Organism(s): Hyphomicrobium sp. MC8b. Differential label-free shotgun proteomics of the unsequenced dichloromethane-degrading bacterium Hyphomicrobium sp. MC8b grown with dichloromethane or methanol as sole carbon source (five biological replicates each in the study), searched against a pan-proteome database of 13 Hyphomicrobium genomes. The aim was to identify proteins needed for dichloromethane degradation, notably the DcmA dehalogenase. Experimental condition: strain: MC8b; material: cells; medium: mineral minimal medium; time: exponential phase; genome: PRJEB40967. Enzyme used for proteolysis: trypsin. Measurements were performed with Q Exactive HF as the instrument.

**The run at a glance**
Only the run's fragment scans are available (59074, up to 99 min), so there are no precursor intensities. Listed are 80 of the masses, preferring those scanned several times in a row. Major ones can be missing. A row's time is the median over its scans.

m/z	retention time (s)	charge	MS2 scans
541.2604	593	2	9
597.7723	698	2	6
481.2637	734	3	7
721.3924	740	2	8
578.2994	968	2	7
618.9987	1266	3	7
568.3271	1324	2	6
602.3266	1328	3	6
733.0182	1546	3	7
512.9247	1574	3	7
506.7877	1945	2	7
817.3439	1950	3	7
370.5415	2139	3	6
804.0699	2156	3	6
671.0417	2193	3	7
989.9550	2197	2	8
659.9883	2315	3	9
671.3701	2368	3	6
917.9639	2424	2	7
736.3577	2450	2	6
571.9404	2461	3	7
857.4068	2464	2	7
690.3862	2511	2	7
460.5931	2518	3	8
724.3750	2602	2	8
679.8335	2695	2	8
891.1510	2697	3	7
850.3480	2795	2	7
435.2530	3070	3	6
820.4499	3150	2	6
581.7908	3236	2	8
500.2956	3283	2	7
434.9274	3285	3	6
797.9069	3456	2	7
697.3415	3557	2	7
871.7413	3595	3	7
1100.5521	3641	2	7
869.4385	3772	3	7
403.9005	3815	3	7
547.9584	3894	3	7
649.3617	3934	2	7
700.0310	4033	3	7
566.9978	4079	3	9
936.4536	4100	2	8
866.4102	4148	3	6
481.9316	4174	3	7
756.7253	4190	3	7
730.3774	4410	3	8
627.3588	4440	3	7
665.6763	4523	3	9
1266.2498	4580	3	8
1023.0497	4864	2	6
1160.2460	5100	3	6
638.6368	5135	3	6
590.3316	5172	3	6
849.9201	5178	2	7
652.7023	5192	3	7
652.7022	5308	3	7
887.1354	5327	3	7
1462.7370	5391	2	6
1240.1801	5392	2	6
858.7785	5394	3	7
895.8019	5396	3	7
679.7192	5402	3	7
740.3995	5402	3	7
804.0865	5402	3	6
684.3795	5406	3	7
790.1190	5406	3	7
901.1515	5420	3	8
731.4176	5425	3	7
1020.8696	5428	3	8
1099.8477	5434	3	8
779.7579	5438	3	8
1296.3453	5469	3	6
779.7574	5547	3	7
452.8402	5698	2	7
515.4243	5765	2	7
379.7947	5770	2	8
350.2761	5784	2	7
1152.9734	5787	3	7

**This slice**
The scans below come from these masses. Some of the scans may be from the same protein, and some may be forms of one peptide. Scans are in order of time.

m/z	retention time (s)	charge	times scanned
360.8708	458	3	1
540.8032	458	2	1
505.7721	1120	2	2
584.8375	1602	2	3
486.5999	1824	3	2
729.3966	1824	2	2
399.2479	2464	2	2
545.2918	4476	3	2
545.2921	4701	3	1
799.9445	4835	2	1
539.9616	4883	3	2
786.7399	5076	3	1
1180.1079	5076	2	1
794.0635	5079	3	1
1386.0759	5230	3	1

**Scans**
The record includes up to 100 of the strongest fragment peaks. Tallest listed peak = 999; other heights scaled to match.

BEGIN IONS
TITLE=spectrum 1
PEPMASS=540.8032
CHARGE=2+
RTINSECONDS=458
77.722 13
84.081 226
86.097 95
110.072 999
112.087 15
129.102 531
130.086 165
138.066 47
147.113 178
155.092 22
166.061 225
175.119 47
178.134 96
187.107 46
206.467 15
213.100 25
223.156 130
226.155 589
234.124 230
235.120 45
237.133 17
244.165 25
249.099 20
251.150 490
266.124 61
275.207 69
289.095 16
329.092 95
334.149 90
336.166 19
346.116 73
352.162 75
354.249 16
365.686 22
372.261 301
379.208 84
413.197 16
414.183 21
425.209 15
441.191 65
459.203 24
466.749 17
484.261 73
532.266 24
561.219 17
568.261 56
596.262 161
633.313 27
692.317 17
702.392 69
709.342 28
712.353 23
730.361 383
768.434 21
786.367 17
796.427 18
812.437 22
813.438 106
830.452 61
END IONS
Putative IDs:
- LHQC[+57.0215]GLPKK [confident, 99%]
Assignments: 84.08 immonium K-NH3 | 86.10 immonium L/I | 110.07 immonium H | 129.10 y1-H2O | 130.09 y1-NH3 | 147.11 y1 | 223.16 a2 | 226.16 int. PK | 251.15 b2 | 266.12 int. HQ | 275.21 y2 | 289.10 int. QC[+57.0215] | 346.12 int. QC[+57.0215]G | 354.25 y3-H2O | 372.26 y3 | 379.21 b3 | 459.20 int. QC[+57.0215]GL | 484.26 y8++ | 568.26 a5 | 596.26 b5 | 692.32 b6-NH3 | 702.39 y6 | 709.34 b6 | 813.44 y7-NH3 | 830.45 y7
Apparently also in the isolation window: DVHPTHYGR/2 at m/z 541.26, with 175.12 y1 | 352.16 b3 | 532.27 y4 | 633.31 y5 | 730.36 y6

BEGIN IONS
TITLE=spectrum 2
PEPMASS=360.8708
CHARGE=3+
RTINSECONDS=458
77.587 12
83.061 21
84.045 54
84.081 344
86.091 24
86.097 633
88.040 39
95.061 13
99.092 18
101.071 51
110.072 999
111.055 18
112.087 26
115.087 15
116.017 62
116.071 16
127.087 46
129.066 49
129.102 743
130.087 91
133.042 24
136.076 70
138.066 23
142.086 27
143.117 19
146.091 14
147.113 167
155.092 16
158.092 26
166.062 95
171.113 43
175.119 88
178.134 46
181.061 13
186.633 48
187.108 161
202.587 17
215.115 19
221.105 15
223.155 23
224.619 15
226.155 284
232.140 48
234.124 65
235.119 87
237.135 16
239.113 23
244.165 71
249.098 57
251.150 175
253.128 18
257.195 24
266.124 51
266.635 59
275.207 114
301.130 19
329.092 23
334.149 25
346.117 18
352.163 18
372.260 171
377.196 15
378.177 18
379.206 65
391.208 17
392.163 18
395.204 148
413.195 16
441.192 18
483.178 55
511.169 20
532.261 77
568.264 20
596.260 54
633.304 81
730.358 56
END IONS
The same neutral mass as scan 1, in a different charge state and at about the same time. Shared peaks include scan 1's b2, b3, b5, y1, y2 and y3.
Putative IDs:
- LHQC[+57.0215]GLPKK [confident, 98%]
Assignments: 84.05 immonium Q-NH3 | 84.08 immonium K-NH3 | 86.10 immonium L/I | 101.07 immonium Q | 110.07 immonium H | 129.10 y1-H2O | 130.09 y1-NH3 | 133.04 immonium C(cam) | 143.12 int. GL-CO | 147.11 y1 | 171.11 int. GL | 186.63 y3++ | 223.16 a2 | 226.16 int. PK | 251.15 b2 | 257.20 y2-H2O | 266.12 int. HQ | 275.21 y2 | 346.12 int. QC[+57.0215]G | 372.26 y3 | 379.21 b3 | 483.18 int. HQC[+57.0215]G | 568.26 a5 | 596.26 b5
Apparently also in the isolation window: DVHPTHYGR/3 at m/z 361.18, with 175.12 y1 | 232.14 y2 | 352.16 b3 | 395.20 y3 | 532.26 y4 | 633.30 y5 | 730.36 y6

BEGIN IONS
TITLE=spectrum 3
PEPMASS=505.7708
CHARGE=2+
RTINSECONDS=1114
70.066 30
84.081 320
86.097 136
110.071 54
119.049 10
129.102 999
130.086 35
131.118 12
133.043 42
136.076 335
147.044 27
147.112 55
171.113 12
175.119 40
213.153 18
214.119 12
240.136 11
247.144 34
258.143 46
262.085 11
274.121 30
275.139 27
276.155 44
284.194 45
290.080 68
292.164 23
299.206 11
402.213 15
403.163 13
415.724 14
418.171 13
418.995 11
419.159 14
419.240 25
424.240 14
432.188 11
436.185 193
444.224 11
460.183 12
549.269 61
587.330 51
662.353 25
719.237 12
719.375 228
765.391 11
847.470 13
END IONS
Putative IDs:
- YKGLIC[+57.0215]EK [confident, 99%]
Assignments: 84.08 immonium K-NH3 | 86.10 immonium L/I | 129.10 y1-H2O | 130.09 y1-NH3 | 133.04 immonium C(cam) | 136.08 immonium Y | 147.11 y1 | 258.14 y2-H2O | 275.14 y4++ | 276.16 y2 | 284.19 int. GLI | 292.16 b2 | 299.21 int. KGL | 403.16 int. IC[+57.0215]E | 415.72 y7-NH3++ | 418.17 y3-H2O | 419.16 y3-NH3 | 424.24 y7++ | 436.19 y3 | 444.22 int. GLIC[+57.0215] | 549.27 y4 | 662.35 y5 | 719.38 y6 | 847.47 y7

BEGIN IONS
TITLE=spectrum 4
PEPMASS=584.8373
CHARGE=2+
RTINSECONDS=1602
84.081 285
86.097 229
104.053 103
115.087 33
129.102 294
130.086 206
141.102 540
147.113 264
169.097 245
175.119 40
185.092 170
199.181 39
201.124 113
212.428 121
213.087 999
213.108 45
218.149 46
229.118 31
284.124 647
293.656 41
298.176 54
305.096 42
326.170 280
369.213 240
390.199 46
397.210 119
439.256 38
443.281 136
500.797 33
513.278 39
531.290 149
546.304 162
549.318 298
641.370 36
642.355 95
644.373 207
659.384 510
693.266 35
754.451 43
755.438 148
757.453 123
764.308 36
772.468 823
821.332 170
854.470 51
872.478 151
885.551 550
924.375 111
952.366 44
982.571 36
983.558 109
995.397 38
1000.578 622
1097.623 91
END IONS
Putative IDs:
- APDIIIRNEK [confident, 99%]
Assignments: 84.08 immonium K-NH3 | 86.10 immonium L/I | 129.10 y1-H2O | 130.09 y1-NH3 | 141.10 a2 | 147.11 y1 | 169.10 b2 | 185.09 int. PD-CO | 201.12 int. DI-CO | 213.09 int. PD | 229.12 int. DI | 284.12 b3 | 326.17 int. PDI | 369.21 a4 | 390.20 y3 | 397.21 b4 | 439.26 int. PDII | 443.28 y7++ | 500.80 y8++ | 513.28 int. IRNE | 546.30 y4 | 549.32 y9++ | 641.37 y5-H2O | 642.36 y5-NH3 | 659.38 y5 | 754.45 y6-H2O | 755.44 y6-NH3 | 772.47 y6 | 885.55 y7 | 982.57 y8-H2O | 983.56 y8-NH3 | 1000.58 y8 | 1097.62 y9

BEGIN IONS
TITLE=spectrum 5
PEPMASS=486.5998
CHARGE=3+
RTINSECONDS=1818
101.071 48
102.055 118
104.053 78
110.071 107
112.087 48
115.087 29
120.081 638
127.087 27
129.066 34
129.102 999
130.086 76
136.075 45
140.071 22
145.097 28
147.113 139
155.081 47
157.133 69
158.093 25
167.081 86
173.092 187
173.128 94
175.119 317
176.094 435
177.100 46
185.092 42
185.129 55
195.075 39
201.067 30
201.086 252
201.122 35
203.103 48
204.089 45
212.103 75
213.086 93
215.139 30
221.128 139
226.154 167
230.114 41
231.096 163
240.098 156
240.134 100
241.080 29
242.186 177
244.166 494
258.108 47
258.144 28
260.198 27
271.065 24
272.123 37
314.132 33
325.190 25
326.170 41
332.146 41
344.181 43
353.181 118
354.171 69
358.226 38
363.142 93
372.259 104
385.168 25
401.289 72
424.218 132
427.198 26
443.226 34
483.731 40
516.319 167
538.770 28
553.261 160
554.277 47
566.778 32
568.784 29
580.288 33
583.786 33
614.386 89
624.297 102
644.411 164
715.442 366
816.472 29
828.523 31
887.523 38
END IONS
Putative IDs:
- QEIAEATTELKPK [confident, 99%]
Assignments: 101.07 a1 | 102.06 immonium E | 129.10 y1-H2O | 130.09 y1-NH3 | 147.11 y1 | 226.15 y2-H2O | 230.11 a2 | 240.10 b2-H2O | 241.08 b2-NH3 | 244.17 y2 | 258.11 b2 | 272.12 int. AEA | 314.13 int. TTE-H2O | 326.17 int. TEL-H2O | 332.15 int. TTE | 344.18 int. TEL | 353.18 b3-H2O | 354.17 b3-NH3 | 358.23 y6++ | 372.26 y3 | 424.22 b4-H2O | 553.26 b5-H2O | 614.39 y5 | 624.30 b6-H2O | 715.44 y6 | 816.47 y7 | 887.52 y8

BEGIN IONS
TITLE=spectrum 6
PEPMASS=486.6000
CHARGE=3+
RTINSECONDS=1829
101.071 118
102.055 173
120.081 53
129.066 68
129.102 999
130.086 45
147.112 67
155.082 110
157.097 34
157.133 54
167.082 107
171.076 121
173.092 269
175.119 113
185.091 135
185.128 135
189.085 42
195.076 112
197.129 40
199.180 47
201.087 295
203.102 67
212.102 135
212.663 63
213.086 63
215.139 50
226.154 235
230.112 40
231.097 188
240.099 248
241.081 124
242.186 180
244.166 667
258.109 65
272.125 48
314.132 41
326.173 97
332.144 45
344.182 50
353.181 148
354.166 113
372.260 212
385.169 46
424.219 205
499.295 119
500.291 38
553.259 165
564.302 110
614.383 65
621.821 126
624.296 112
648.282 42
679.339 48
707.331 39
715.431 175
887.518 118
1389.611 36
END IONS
Same precursor as scan 5 and at about the same time. Shared peaks include that scan's b2, y1, y2, y3, y5, y6 and y8.
Putative IDs:
- QEIAEATTELKPK [confident, 99%]
Assignments: 101.07 a1 | 102.06 immonium E | 129.10 y1-H2O | 130.09 y1-NH3 | 147.11 y1 | 226.15 y2-H2O | 230.11 a2 | 240.10 b2-H2O | 241.08 b2-NH3 | 244.17 y2 | 258.11 b2 | 272.13 int. AEA | 314.13 int. TTE-H2O | 326.17 int. TEL-H2O | 332.14 int. TTE | 344.18 int. TEL | 353.18 b3-H2O | 354.17 b3-NH3 | 372.26 y3 | 424.22 b4-H2O | 553.26 b5-H2O | 614.38 y5 | 624.30 b6-H2O | 715.43 y6 | 887.52 y8

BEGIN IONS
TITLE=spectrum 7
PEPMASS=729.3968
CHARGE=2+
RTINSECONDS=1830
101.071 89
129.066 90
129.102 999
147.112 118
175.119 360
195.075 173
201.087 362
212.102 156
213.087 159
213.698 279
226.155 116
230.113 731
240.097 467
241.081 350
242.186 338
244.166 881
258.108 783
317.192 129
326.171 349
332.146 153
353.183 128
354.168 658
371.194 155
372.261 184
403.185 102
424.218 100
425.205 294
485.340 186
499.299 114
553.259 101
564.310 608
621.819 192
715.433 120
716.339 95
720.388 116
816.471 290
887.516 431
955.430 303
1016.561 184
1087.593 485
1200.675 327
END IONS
Same neutral mass as scan 6, in a different charge state and at about the same time. Recurring here: scan 6's b2, y1, y2, y3, y6 and y8.
Putative IDs:
- QEIAEATTELKPK [confident, 99%]
Assignments: 101.07 a1 | 129.10 y1-H2O | 147.11 y1 | 201.09 int. AE | 226.16 y2-H2O | 230.11 a2 | 240.10 b2-H2O | 241.08 b2-NH3 | 242.19 int. LK | 244.17 y2 | 258.11 b2 | 332.15 int. TTE | 353.18 b3-H2O | 354.17 b3-NH3 | 371.19 b3 | 372.26 y3 | 403.19 int. EATT | 424.22 b4-H2O | 425.21 b4-NH3 | 485.34 y4 | 553.26 b5-H2O | 715.43 y6 | 720.39 p-H2O++ | 816.47 y7 | 887.52 y8 | 955.43 b9-H2O | 1016.56 y9 | 1087.59 y10 | 1200.68 y11

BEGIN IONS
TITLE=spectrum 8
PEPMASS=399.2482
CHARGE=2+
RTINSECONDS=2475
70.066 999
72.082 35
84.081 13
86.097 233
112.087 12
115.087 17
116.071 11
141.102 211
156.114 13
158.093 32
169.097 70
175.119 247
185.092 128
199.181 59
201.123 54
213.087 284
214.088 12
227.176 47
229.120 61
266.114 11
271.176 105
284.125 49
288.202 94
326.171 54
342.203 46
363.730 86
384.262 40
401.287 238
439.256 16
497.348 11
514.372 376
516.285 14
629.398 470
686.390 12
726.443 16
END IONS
Against scan 4, this peptide measures about 371.18 Da lighter. Recurring here: scan 4's b2 and b3. Shifted by that mass, divided by the ion's charge: that scan's y5 to 288.20 (y2 here), y6 to 401.29 (y3 here), y7 to 514.37 (y4 here), y8 to 629.40 (y5 here), y9++ to 363.73 (y6++ here).
Putative IDs:
- APDIIIR [confident, 99%]
Assignments: 70.07 immonium P | 86.10 immonium L/I | 112.09 immonium R-NH3 | 141.10 a2 | 158.09 y1-NH3 | 169.10 b2 | 175.12 y1 | 185.09 int. PD-CO | 199.18 int. II-CO | 201.12 int. DI-CO | 213.09 int. PD | 227.18 int. II | 229.12 int. DI | 266.11 b3-H2O | 271.18 y2-NH3 | 284.13 b3 | 288.20 y2 | 326.17 int. PDI | 342.20 int. DII | 363.73 y6++ | 384.26 y3-NH3 | 401.29 y3 | 439.26 int. PDII | 497.35 y4-NH3 | 514.37 y4 | 629.40 y5

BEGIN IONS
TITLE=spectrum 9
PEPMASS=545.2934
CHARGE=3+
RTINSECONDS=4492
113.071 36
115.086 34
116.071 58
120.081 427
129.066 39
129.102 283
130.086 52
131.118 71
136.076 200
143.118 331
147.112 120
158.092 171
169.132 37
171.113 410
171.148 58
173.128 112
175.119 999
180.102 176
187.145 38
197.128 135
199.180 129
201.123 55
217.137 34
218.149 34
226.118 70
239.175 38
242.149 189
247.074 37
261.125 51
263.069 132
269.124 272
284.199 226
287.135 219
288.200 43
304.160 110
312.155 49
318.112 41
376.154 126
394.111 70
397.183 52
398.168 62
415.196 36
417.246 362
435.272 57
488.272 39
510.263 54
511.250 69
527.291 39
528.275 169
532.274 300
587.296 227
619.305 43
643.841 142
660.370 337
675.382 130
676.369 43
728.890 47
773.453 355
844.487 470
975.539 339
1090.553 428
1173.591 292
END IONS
Putative IDs:
- IGLLM[+15.9949]DMALKDLER [confident, 99%]
Assignments: 143.12 a2 | 158.09 y1-NH3 | 171.11 b2 | 175.12 y1 | 247.07 int. DM | 261.13 int. LM[+15.9949] | 263.07 int. M[+15.9949]D | 284.20 b3 | 287.14 y2-NH3 | 304.16 y2 | 318.11 int. DMA | 376.15 int. LM[+15.9949]D | 394.11 int. M[+15.9949]DM | 417.25 y3 | 488.27 y8++ | 532.27 y4 | 619.31 y10++ | 660.37 y5 | 773.45 y6 | 844.49 y7 | 975.54 y8 | 1090.55 y9 | 1173.59 y10-CH4SO

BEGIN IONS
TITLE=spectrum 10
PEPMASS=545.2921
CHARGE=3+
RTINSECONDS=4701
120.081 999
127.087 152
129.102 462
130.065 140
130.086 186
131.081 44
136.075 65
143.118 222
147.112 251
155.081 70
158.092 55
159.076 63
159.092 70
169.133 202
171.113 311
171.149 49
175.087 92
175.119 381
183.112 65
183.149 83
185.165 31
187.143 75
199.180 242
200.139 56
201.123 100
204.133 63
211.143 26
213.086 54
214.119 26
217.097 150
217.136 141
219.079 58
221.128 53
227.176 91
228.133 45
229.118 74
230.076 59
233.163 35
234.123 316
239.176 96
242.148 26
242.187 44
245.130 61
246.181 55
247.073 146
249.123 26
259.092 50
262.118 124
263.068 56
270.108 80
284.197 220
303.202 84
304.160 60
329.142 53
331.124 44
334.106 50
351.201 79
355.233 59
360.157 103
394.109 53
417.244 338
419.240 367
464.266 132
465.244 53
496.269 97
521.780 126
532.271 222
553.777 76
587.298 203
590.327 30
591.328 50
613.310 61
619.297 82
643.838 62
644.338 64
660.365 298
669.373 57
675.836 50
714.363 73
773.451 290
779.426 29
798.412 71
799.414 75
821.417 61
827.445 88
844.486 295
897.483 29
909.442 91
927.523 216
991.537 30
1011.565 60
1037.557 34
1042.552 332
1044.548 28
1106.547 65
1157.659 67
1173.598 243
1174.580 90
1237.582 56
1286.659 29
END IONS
The same precursor as scan 9, but 3 min later. A modification may sit on another residue here, which would move the fragments between the two sites. Shared peaks include that scan's y1, y2, y3, y4, y5, y6, y7 and y10++.
Putative IDs:
- IGLLMDM[+15.9949]ALKDLER [confident, 99%]
Assignments: 143.12 a2 | 158.09 y1-NH3 | 171.11 b2 | 175.12 y1 | 284.20 b3 | 304.16 y2 | 334.11 int. DM[+15.9949]A | 360.16 int. LMD | 394.11 int. MDM[+15.9949] | 417.24 y3 | 464.27 y8-CH4SO++ | 496.27 y8++ | 521.78 y9-CH4SO++ | 532.27 y4 | 553.78 y9++ | 587.30 y10-CH4SO++ | 619.30 y10++ | 643.84 y11-CH4SO++ | 644.34 y11-CH4SO++ iso1 | 660.37 y5 | 675.84 y11++ | 773.45 y6 | 844.49 y7 | 927.52 y8-CH4SO | 1042.55 y9-CH4SO | 1106.55 y9 | 1237.58 y10

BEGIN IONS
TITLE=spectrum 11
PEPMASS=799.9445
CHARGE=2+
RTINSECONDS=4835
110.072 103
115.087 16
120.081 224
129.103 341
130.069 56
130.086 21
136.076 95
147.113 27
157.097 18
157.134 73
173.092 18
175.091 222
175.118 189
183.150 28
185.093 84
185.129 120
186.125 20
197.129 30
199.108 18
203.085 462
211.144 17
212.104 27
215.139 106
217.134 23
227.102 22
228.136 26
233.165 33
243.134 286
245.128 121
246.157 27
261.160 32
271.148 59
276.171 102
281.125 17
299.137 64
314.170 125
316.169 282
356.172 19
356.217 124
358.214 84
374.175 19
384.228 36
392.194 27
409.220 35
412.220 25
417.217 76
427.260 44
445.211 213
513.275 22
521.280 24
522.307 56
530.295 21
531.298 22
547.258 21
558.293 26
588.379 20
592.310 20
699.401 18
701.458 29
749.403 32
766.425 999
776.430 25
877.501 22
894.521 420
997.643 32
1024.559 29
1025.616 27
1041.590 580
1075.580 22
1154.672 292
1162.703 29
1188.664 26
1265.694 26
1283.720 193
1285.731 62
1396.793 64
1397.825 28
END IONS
Putative IDs:
- MALELFKPFIYAR [confident, 99%]
Assignments: 120.08 immonium F | 136.08 immonium Y | 157.13 int. AL-CO | 175.09 a2 | 175.12 y1 | 185.13 int. AL | 203.09 b2 | 215.14 int. LE-CO | 217.13 int. PF-CO | 233.17 int. LF-CO | 243.13 int. LE | 245.13 int. PF | 246.16 y2 | 261.16 int. LF | 276.17 int. FK | 314.17 int. ALE | 316.17 b3 | 356.22 int. LEL | 358.21 int. PFI | 392.19 y3-NH3 | 409.22 y3 | 417.22 a4 | 445.21 b4 | 522.31 y4 | 530.30 b9-H2O++ | 558.29 b5 | 592.31 int. PFIYA | 749.40 y6-NH3 | 766.43 y6 | 877.50 y7-NH3 | 894.52 y7 | 1024.56 y8-NH3 | 1041.59 y8 | 1154.67 y9 | 1265.69 y10-H2O | 1283.72 y10 | 1396.79 y11

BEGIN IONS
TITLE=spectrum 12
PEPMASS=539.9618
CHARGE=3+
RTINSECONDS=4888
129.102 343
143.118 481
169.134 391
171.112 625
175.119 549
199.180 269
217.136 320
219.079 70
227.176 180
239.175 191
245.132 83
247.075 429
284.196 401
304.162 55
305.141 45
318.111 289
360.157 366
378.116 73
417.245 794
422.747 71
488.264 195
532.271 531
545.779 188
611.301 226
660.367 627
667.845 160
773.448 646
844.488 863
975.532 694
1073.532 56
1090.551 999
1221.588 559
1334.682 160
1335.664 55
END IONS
Against scan 10, this peptide measures about 15.99 Da lighter. Shared peaks include scan 10's b3, y1, y2, y3, y4, y5, y6 and y7. Moved by the same mass, divided by the ion's charge: that scan's y8++ to 488.26, y9 to 1090.55, y9++ to 545.78, y10 to 1221.59, y10++ to 611.30.
Putative IDs:
- IGLLMDMALKDLER [confident, 99%]
Assignments: 143.12 a2 | 171.11 b2 | 175.12 y1 | 199.18 int. LL-CO | 217.14 int. LM-CO | 219.08 int. MD-CO | 227.18 int. LL | 245.13 int. LM | 247.08 int. MD | 284.20 b3 | 304.16 y2 | 318.11 int. DMA | 360.16 int. LMD | 378.12 int. MDM | 417.25 y3 | 422.75 y7++ | 488.26 y8++ | 532.27 y4 | 545.78 y9++ | 611.30 y10++ | 660.37 y5 | 667.85 y11++ | 773.45 y6 | 844.49 y7 | 975.53 y8 | 1073.53 y9-NH3 | 1090.55 y9 | 1221.59 y10 | 1334.68 y11

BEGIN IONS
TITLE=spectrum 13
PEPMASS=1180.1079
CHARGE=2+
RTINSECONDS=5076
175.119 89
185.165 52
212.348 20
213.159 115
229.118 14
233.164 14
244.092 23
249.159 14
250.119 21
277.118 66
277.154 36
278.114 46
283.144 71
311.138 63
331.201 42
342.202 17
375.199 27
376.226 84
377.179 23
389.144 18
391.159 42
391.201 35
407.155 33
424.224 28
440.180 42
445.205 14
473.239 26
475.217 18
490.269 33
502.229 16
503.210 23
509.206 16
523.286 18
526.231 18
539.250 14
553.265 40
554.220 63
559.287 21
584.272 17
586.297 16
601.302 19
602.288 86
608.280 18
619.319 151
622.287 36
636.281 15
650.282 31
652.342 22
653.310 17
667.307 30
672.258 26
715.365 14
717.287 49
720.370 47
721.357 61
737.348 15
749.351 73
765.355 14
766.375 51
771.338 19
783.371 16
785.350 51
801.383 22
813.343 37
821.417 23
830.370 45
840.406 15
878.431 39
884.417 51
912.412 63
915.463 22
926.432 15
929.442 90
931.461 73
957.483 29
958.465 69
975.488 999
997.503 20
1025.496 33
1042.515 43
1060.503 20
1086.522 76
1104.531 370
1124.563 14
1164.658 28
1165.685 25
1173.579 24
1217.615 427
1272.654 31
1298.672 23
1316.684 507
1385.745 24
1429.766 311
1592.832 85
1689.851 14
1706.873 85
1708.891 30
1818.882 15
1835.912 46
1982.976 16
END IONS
Putative IDs:
- VLYFENYIVIEPGTTPFAER as its M+1 isotope [confident, 99%]
Assignments: 175.12 y1 | 185.17 a2 | 213.16 b2 | 244.09 int. EN | 249.16 int. LY-CO | 250.12 int. NY-CO | 277.12 int. FE | 277.15 int. LY | 278.11 int. NY | 283.14 int. YF-CO | 311.14 int. YF | 342.20 int. VIE | 375.20 y3 | 376.23 b3 | 389.14 int. ENY-H2O | 391.16 int. FEN | 407.16 int. ENY | 424.22 int. LYF | 440.18 int. YFE | 445.21 int. PFAE | 490.27 int. NYIV | 523.29 b4 | 553.27 int. LYFE | 554.22 int. YFEN | 601.30 y5-H2O | 602.29 y5-NH3 | 619.32 y5 | 652.34 b5 | 720.37 y6 | 749.35 b6-NH3 | 766.38 b6 | 821.42 y7 | 878.43 y8 | 912.41 b7-NH3 | 929.44 b7 | 957.48 y9-H2O | 958.47 y9-NH3 | 975.49 y9 | 1025.50 b8-NH3 | 1042.52 b8 | 1086.52 y10-H2O | 1104.53 y10 | 1124.56 b9-NH3 | 1217.62 y11 | 1298.67 y12-H2O | 1316.68 y12 | 1429.77 y13 | 1592.83 y14 | 1689.85 y15-NH3 | 1706.87 y15 | 1818.88 y16-NH3 | 1835.91 y16 | 1982.98 y17

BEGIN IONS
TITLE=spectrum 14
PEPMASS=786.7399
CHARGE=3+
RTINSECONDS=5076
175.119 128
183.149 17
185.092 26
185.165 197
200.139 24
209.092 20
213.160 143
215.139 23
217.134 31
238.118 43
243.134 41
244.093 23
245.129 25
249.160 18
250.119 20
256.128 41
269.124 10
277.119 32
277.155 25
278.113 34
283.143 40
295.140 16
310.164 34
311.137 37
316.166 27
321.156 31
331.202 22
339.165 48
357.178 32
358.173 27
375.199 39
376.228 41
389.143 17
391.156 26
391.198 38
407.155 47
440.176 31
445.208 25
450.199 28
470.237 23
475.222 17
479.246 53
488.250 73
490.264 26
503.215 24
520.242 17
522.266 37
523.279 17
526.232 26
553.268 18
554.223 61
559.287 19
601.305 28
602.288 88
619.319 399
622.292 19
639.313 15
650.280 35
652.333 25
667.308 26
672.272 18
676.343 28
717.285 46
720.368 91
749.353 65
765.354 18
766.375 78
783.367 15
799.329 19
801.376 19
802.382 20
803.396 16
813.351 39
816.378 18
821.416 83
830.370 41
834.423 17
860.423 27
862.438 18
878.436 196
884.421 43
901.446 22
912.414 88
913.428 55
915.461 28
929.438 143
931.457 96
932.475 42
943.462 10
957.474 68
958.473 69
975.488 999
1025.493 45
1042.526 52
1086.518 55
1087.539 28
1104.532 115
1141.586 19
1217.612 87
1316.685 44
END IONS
Putative IDs:
- VLYFENYIVIEPGTTPFAER [confident, 99%]
Assignments: 175.12 y1 | 185.17 a2 | 213.16 b2 | 215.14 int. IE-CO | 217.13 int. PF-CO | 238.12 int. PGT-H2O | 243.13 int. IE | 244.09 int. EN | 245.13 int. PF | 249.16 int. LY-CO | 250.12 int. NY-CO | 256.13 int. PGT | 277.12 int. FE | 277.16 int. LY | 278.11 int. NY | 283.14 int. YF-CO | 310.16 y5++ | 311.14 int. YF | 316.17 int. PFA | 357.18 int. PGTT | 358.17 y3-NH3 | 375.20 y3 | 389.14 int. ENY-H2O | 391.20 int. NYI | 407.16 int. ENY | 445.21 int. PFAE | 479.25 y9-H2O++ | 488.25 y9++ | 490.26 int. NYIV | 520.24 int. ENYI | 522.27 y4 | 553.27 int. LYFE | 554.22 int. YFEN | 601.31 y5-H2O | 602.29 y5-NH3 | 619.32 y5 | 652.33 b5 | 720.37 y6 | 749.35 b6-NH3 | 766.38 b6 | 821.42 y7 | 860.42 y8-H2O | 878.44 y8 | 901.45 a7 | 912.41 b7-NH3 | 929.44 b7 | 957.47 y9-H2O | 958.47 y9-H2O iso1 | 975.49 y9 | 1025.49 b8-NH3 | 1042.53 b8 | 1086.52 y10-H2O | 1104.53 y10 | 1141.59 b9 | 1217.61 y11 | 1316.69 y12

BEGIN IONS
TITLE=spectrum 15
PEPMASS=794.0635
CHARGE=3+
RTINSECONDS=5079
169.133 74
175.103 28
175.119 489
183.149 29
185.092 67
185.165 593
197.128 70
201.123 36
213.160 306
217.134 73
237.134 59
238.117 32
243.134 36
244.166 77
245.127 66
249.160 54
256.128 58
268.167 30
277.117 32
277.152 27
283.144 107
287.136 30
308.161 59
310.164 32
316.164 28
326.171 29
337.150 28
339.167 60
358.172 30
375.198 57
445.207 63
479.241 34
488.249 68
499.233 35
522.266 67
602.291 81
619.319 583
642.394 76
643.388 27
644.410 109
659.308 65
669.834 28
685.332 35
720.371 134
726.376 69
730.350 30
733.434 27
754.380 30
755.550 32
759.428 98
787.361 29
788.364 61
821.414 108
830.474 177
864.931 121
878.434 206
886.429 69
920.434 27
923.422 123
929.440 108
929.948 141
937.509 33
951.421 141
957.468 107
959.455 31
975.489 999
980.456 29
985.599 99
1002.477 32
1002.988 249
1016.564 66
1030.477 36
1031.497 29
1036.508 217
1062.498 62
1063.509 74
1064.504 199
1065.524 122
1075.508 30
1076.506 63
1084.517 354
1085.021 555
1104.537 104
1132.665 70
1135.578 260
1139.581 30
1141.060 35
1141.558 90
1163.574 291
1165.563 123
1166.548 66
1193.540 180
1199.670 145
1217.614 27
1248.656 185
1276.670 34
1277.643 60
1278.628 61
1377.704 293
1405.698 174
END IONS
Relative to scan 14, the neutral mass is about 21.97 Da heavier. Recurring here: scan 14's y5++, y6, y7, y8, y9, y9++, y10 and y11. Moved by the same mass: scan 14's b6 to 788.36, b7 to 951.42, b8 to 1064.50, b9 to 1163.57.
Putative IDs:
- VLYFENYIVIEPGTTPFAER + a sodium ion in place of a proton (+21.982 Da) (site open) [fairly confident, 90%]
Assignments: 175.12 y1 | 185.17 a2 | 213.16 b2 | 217.13 int. PF-CO | 238.12 int. PGT-H2O | 243.13 int. IE | 245.13 int. PF | 249.16 int. LY-CO | 256.13 int. PGT | 277.15 int. LY | 287.14 y2-NH3 | 310.16 y5++ | 316.16 int. PFA | 358.17 y3-NH3 | 375.20 y3 | 445.21 int. PFAE | 479.24 y9-H2O++ | 488.25 y9++ | 522.27 y4 | 602.29 y5-NH3 | 619.32 y5 | 720.37 y6 | 788.36 b6 | 821.41 y7 | 878.43 y8 | 923.42 a7 | 951.42 b7 | 975.49 y9 | 1002.99 y17++ | 1036.51 a8 | 1064.50 b8 | 1075.51 y18-H2O++ | 1084.52 y18++ | 1085.02 y18++ iso1 | 1104.54 y10 | 1135.58 a9 | 1141.06 y19++ | 1141.56 y19++ iso1 | 1163.57 b9 | 1217.61 y11 | 1377.70 a11 | 1405.70 b11

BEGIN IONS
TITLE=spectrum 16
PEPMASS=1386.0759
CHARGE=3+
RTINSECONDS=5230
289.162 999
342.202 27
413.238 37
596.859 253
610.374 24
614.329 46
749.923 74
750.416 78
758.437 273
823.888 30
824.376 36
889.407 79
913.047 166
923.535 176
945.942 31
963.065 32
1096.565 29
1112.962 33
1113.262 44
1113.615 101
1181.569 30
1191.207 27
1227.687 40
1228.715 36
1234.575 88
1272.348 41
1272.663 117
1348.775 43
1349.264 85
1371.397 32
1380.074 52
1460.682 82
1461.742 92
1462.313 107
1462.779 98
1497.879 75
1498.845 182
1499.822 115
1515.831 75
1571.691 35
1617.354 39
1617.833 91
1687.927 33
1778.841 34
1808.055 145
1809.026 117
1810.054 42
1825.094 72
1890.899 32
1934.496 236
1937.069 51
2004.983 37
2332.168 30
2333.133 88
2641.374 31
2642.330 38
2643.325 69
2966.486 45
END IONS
Putative IDs:
- VIEAFMESGNRPEWMILTQVPVIPPELRPLVPLDGGR [fairly confident, 90%]
Assignments: 289.16 y3 | 342.20 b3 | 413.24 b4 | 596.86 y11++ | 614.33 y6 | 749.92 y14-NH3++ | 758.44 y14++ | 823.89 b14++ | 889.41 b15++ | 913.05 y17++ | 923.54 y9 | 945.94 b16++ | 1234.58 b11 | 1272.35 y34+++ | 1348.78 y24++ | 1380.07 p-H2O+++ | 1460.68 b13 | 1497.88 y14-H2O | 1498.85 y14-NH3 | 1617.35 b28++ | 1808.06 y17-NH3 | 1825.09 y17 | 1890.90 b16 | 1934.50 b34++ | 2332.17 b20 | 2641.37 b23

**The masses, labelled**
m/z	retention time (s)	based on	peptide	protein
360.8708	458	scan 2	LHQC[+57.0215]GLPKK	rpoC
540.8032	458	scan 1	LHQC[+57.0215]GLPKK	rpoC
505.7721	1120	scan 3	YKGLIC[+57.0215]EK	rpoC
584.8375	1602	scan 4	APDIIIRNEK	rpoC
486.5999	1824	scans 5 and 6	QEIAEATTELKPK	rpoC
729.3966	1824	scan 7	QEIAEATTELKPK	rpoC
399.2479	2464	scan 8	APDIIIR	rpoC
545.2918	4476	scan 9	IGLLM[+15.9949]DMALKDLER	rpoC
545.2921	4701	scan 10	IGLLMDM[+15.9949]ALKDLER	rpoC
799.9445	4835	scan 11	MALELFKPFIYAR	rpoC
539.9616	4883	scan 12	IGLLMDMALKDLER	rpoC
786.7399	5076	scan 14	VLYFENYIVIEPGTTPFAER	rpoC
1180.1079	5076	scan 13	VLYFENYIVIEPGTTPFAER as its M+1 isotope	rpoC
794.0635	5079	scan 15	VLYFENYIVIEPGTTPFAER and a sodium ion in place of a proton (+21.982 Da), position not fixed by the fragments	rpoC
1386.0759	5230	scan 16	VIEAFMESGNRPEWMILTQVPVIPPELRPLVPLDGGR	rpoC

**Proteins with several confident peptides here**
- Scans 1, 2, 3, 4, 5, 6, 7, 8, 9, 10, 11, 12, 13, 14, 15 and 16: 9 peptides of DNA-directed RNA polymerase subunit beta' (rpoC, A0A1I7ND08, Hyphomicrobium facile). These scans cover residues 80-87, 124-157, 204-216, 224-260, 288-297 and 364-385 of its 1406 residues.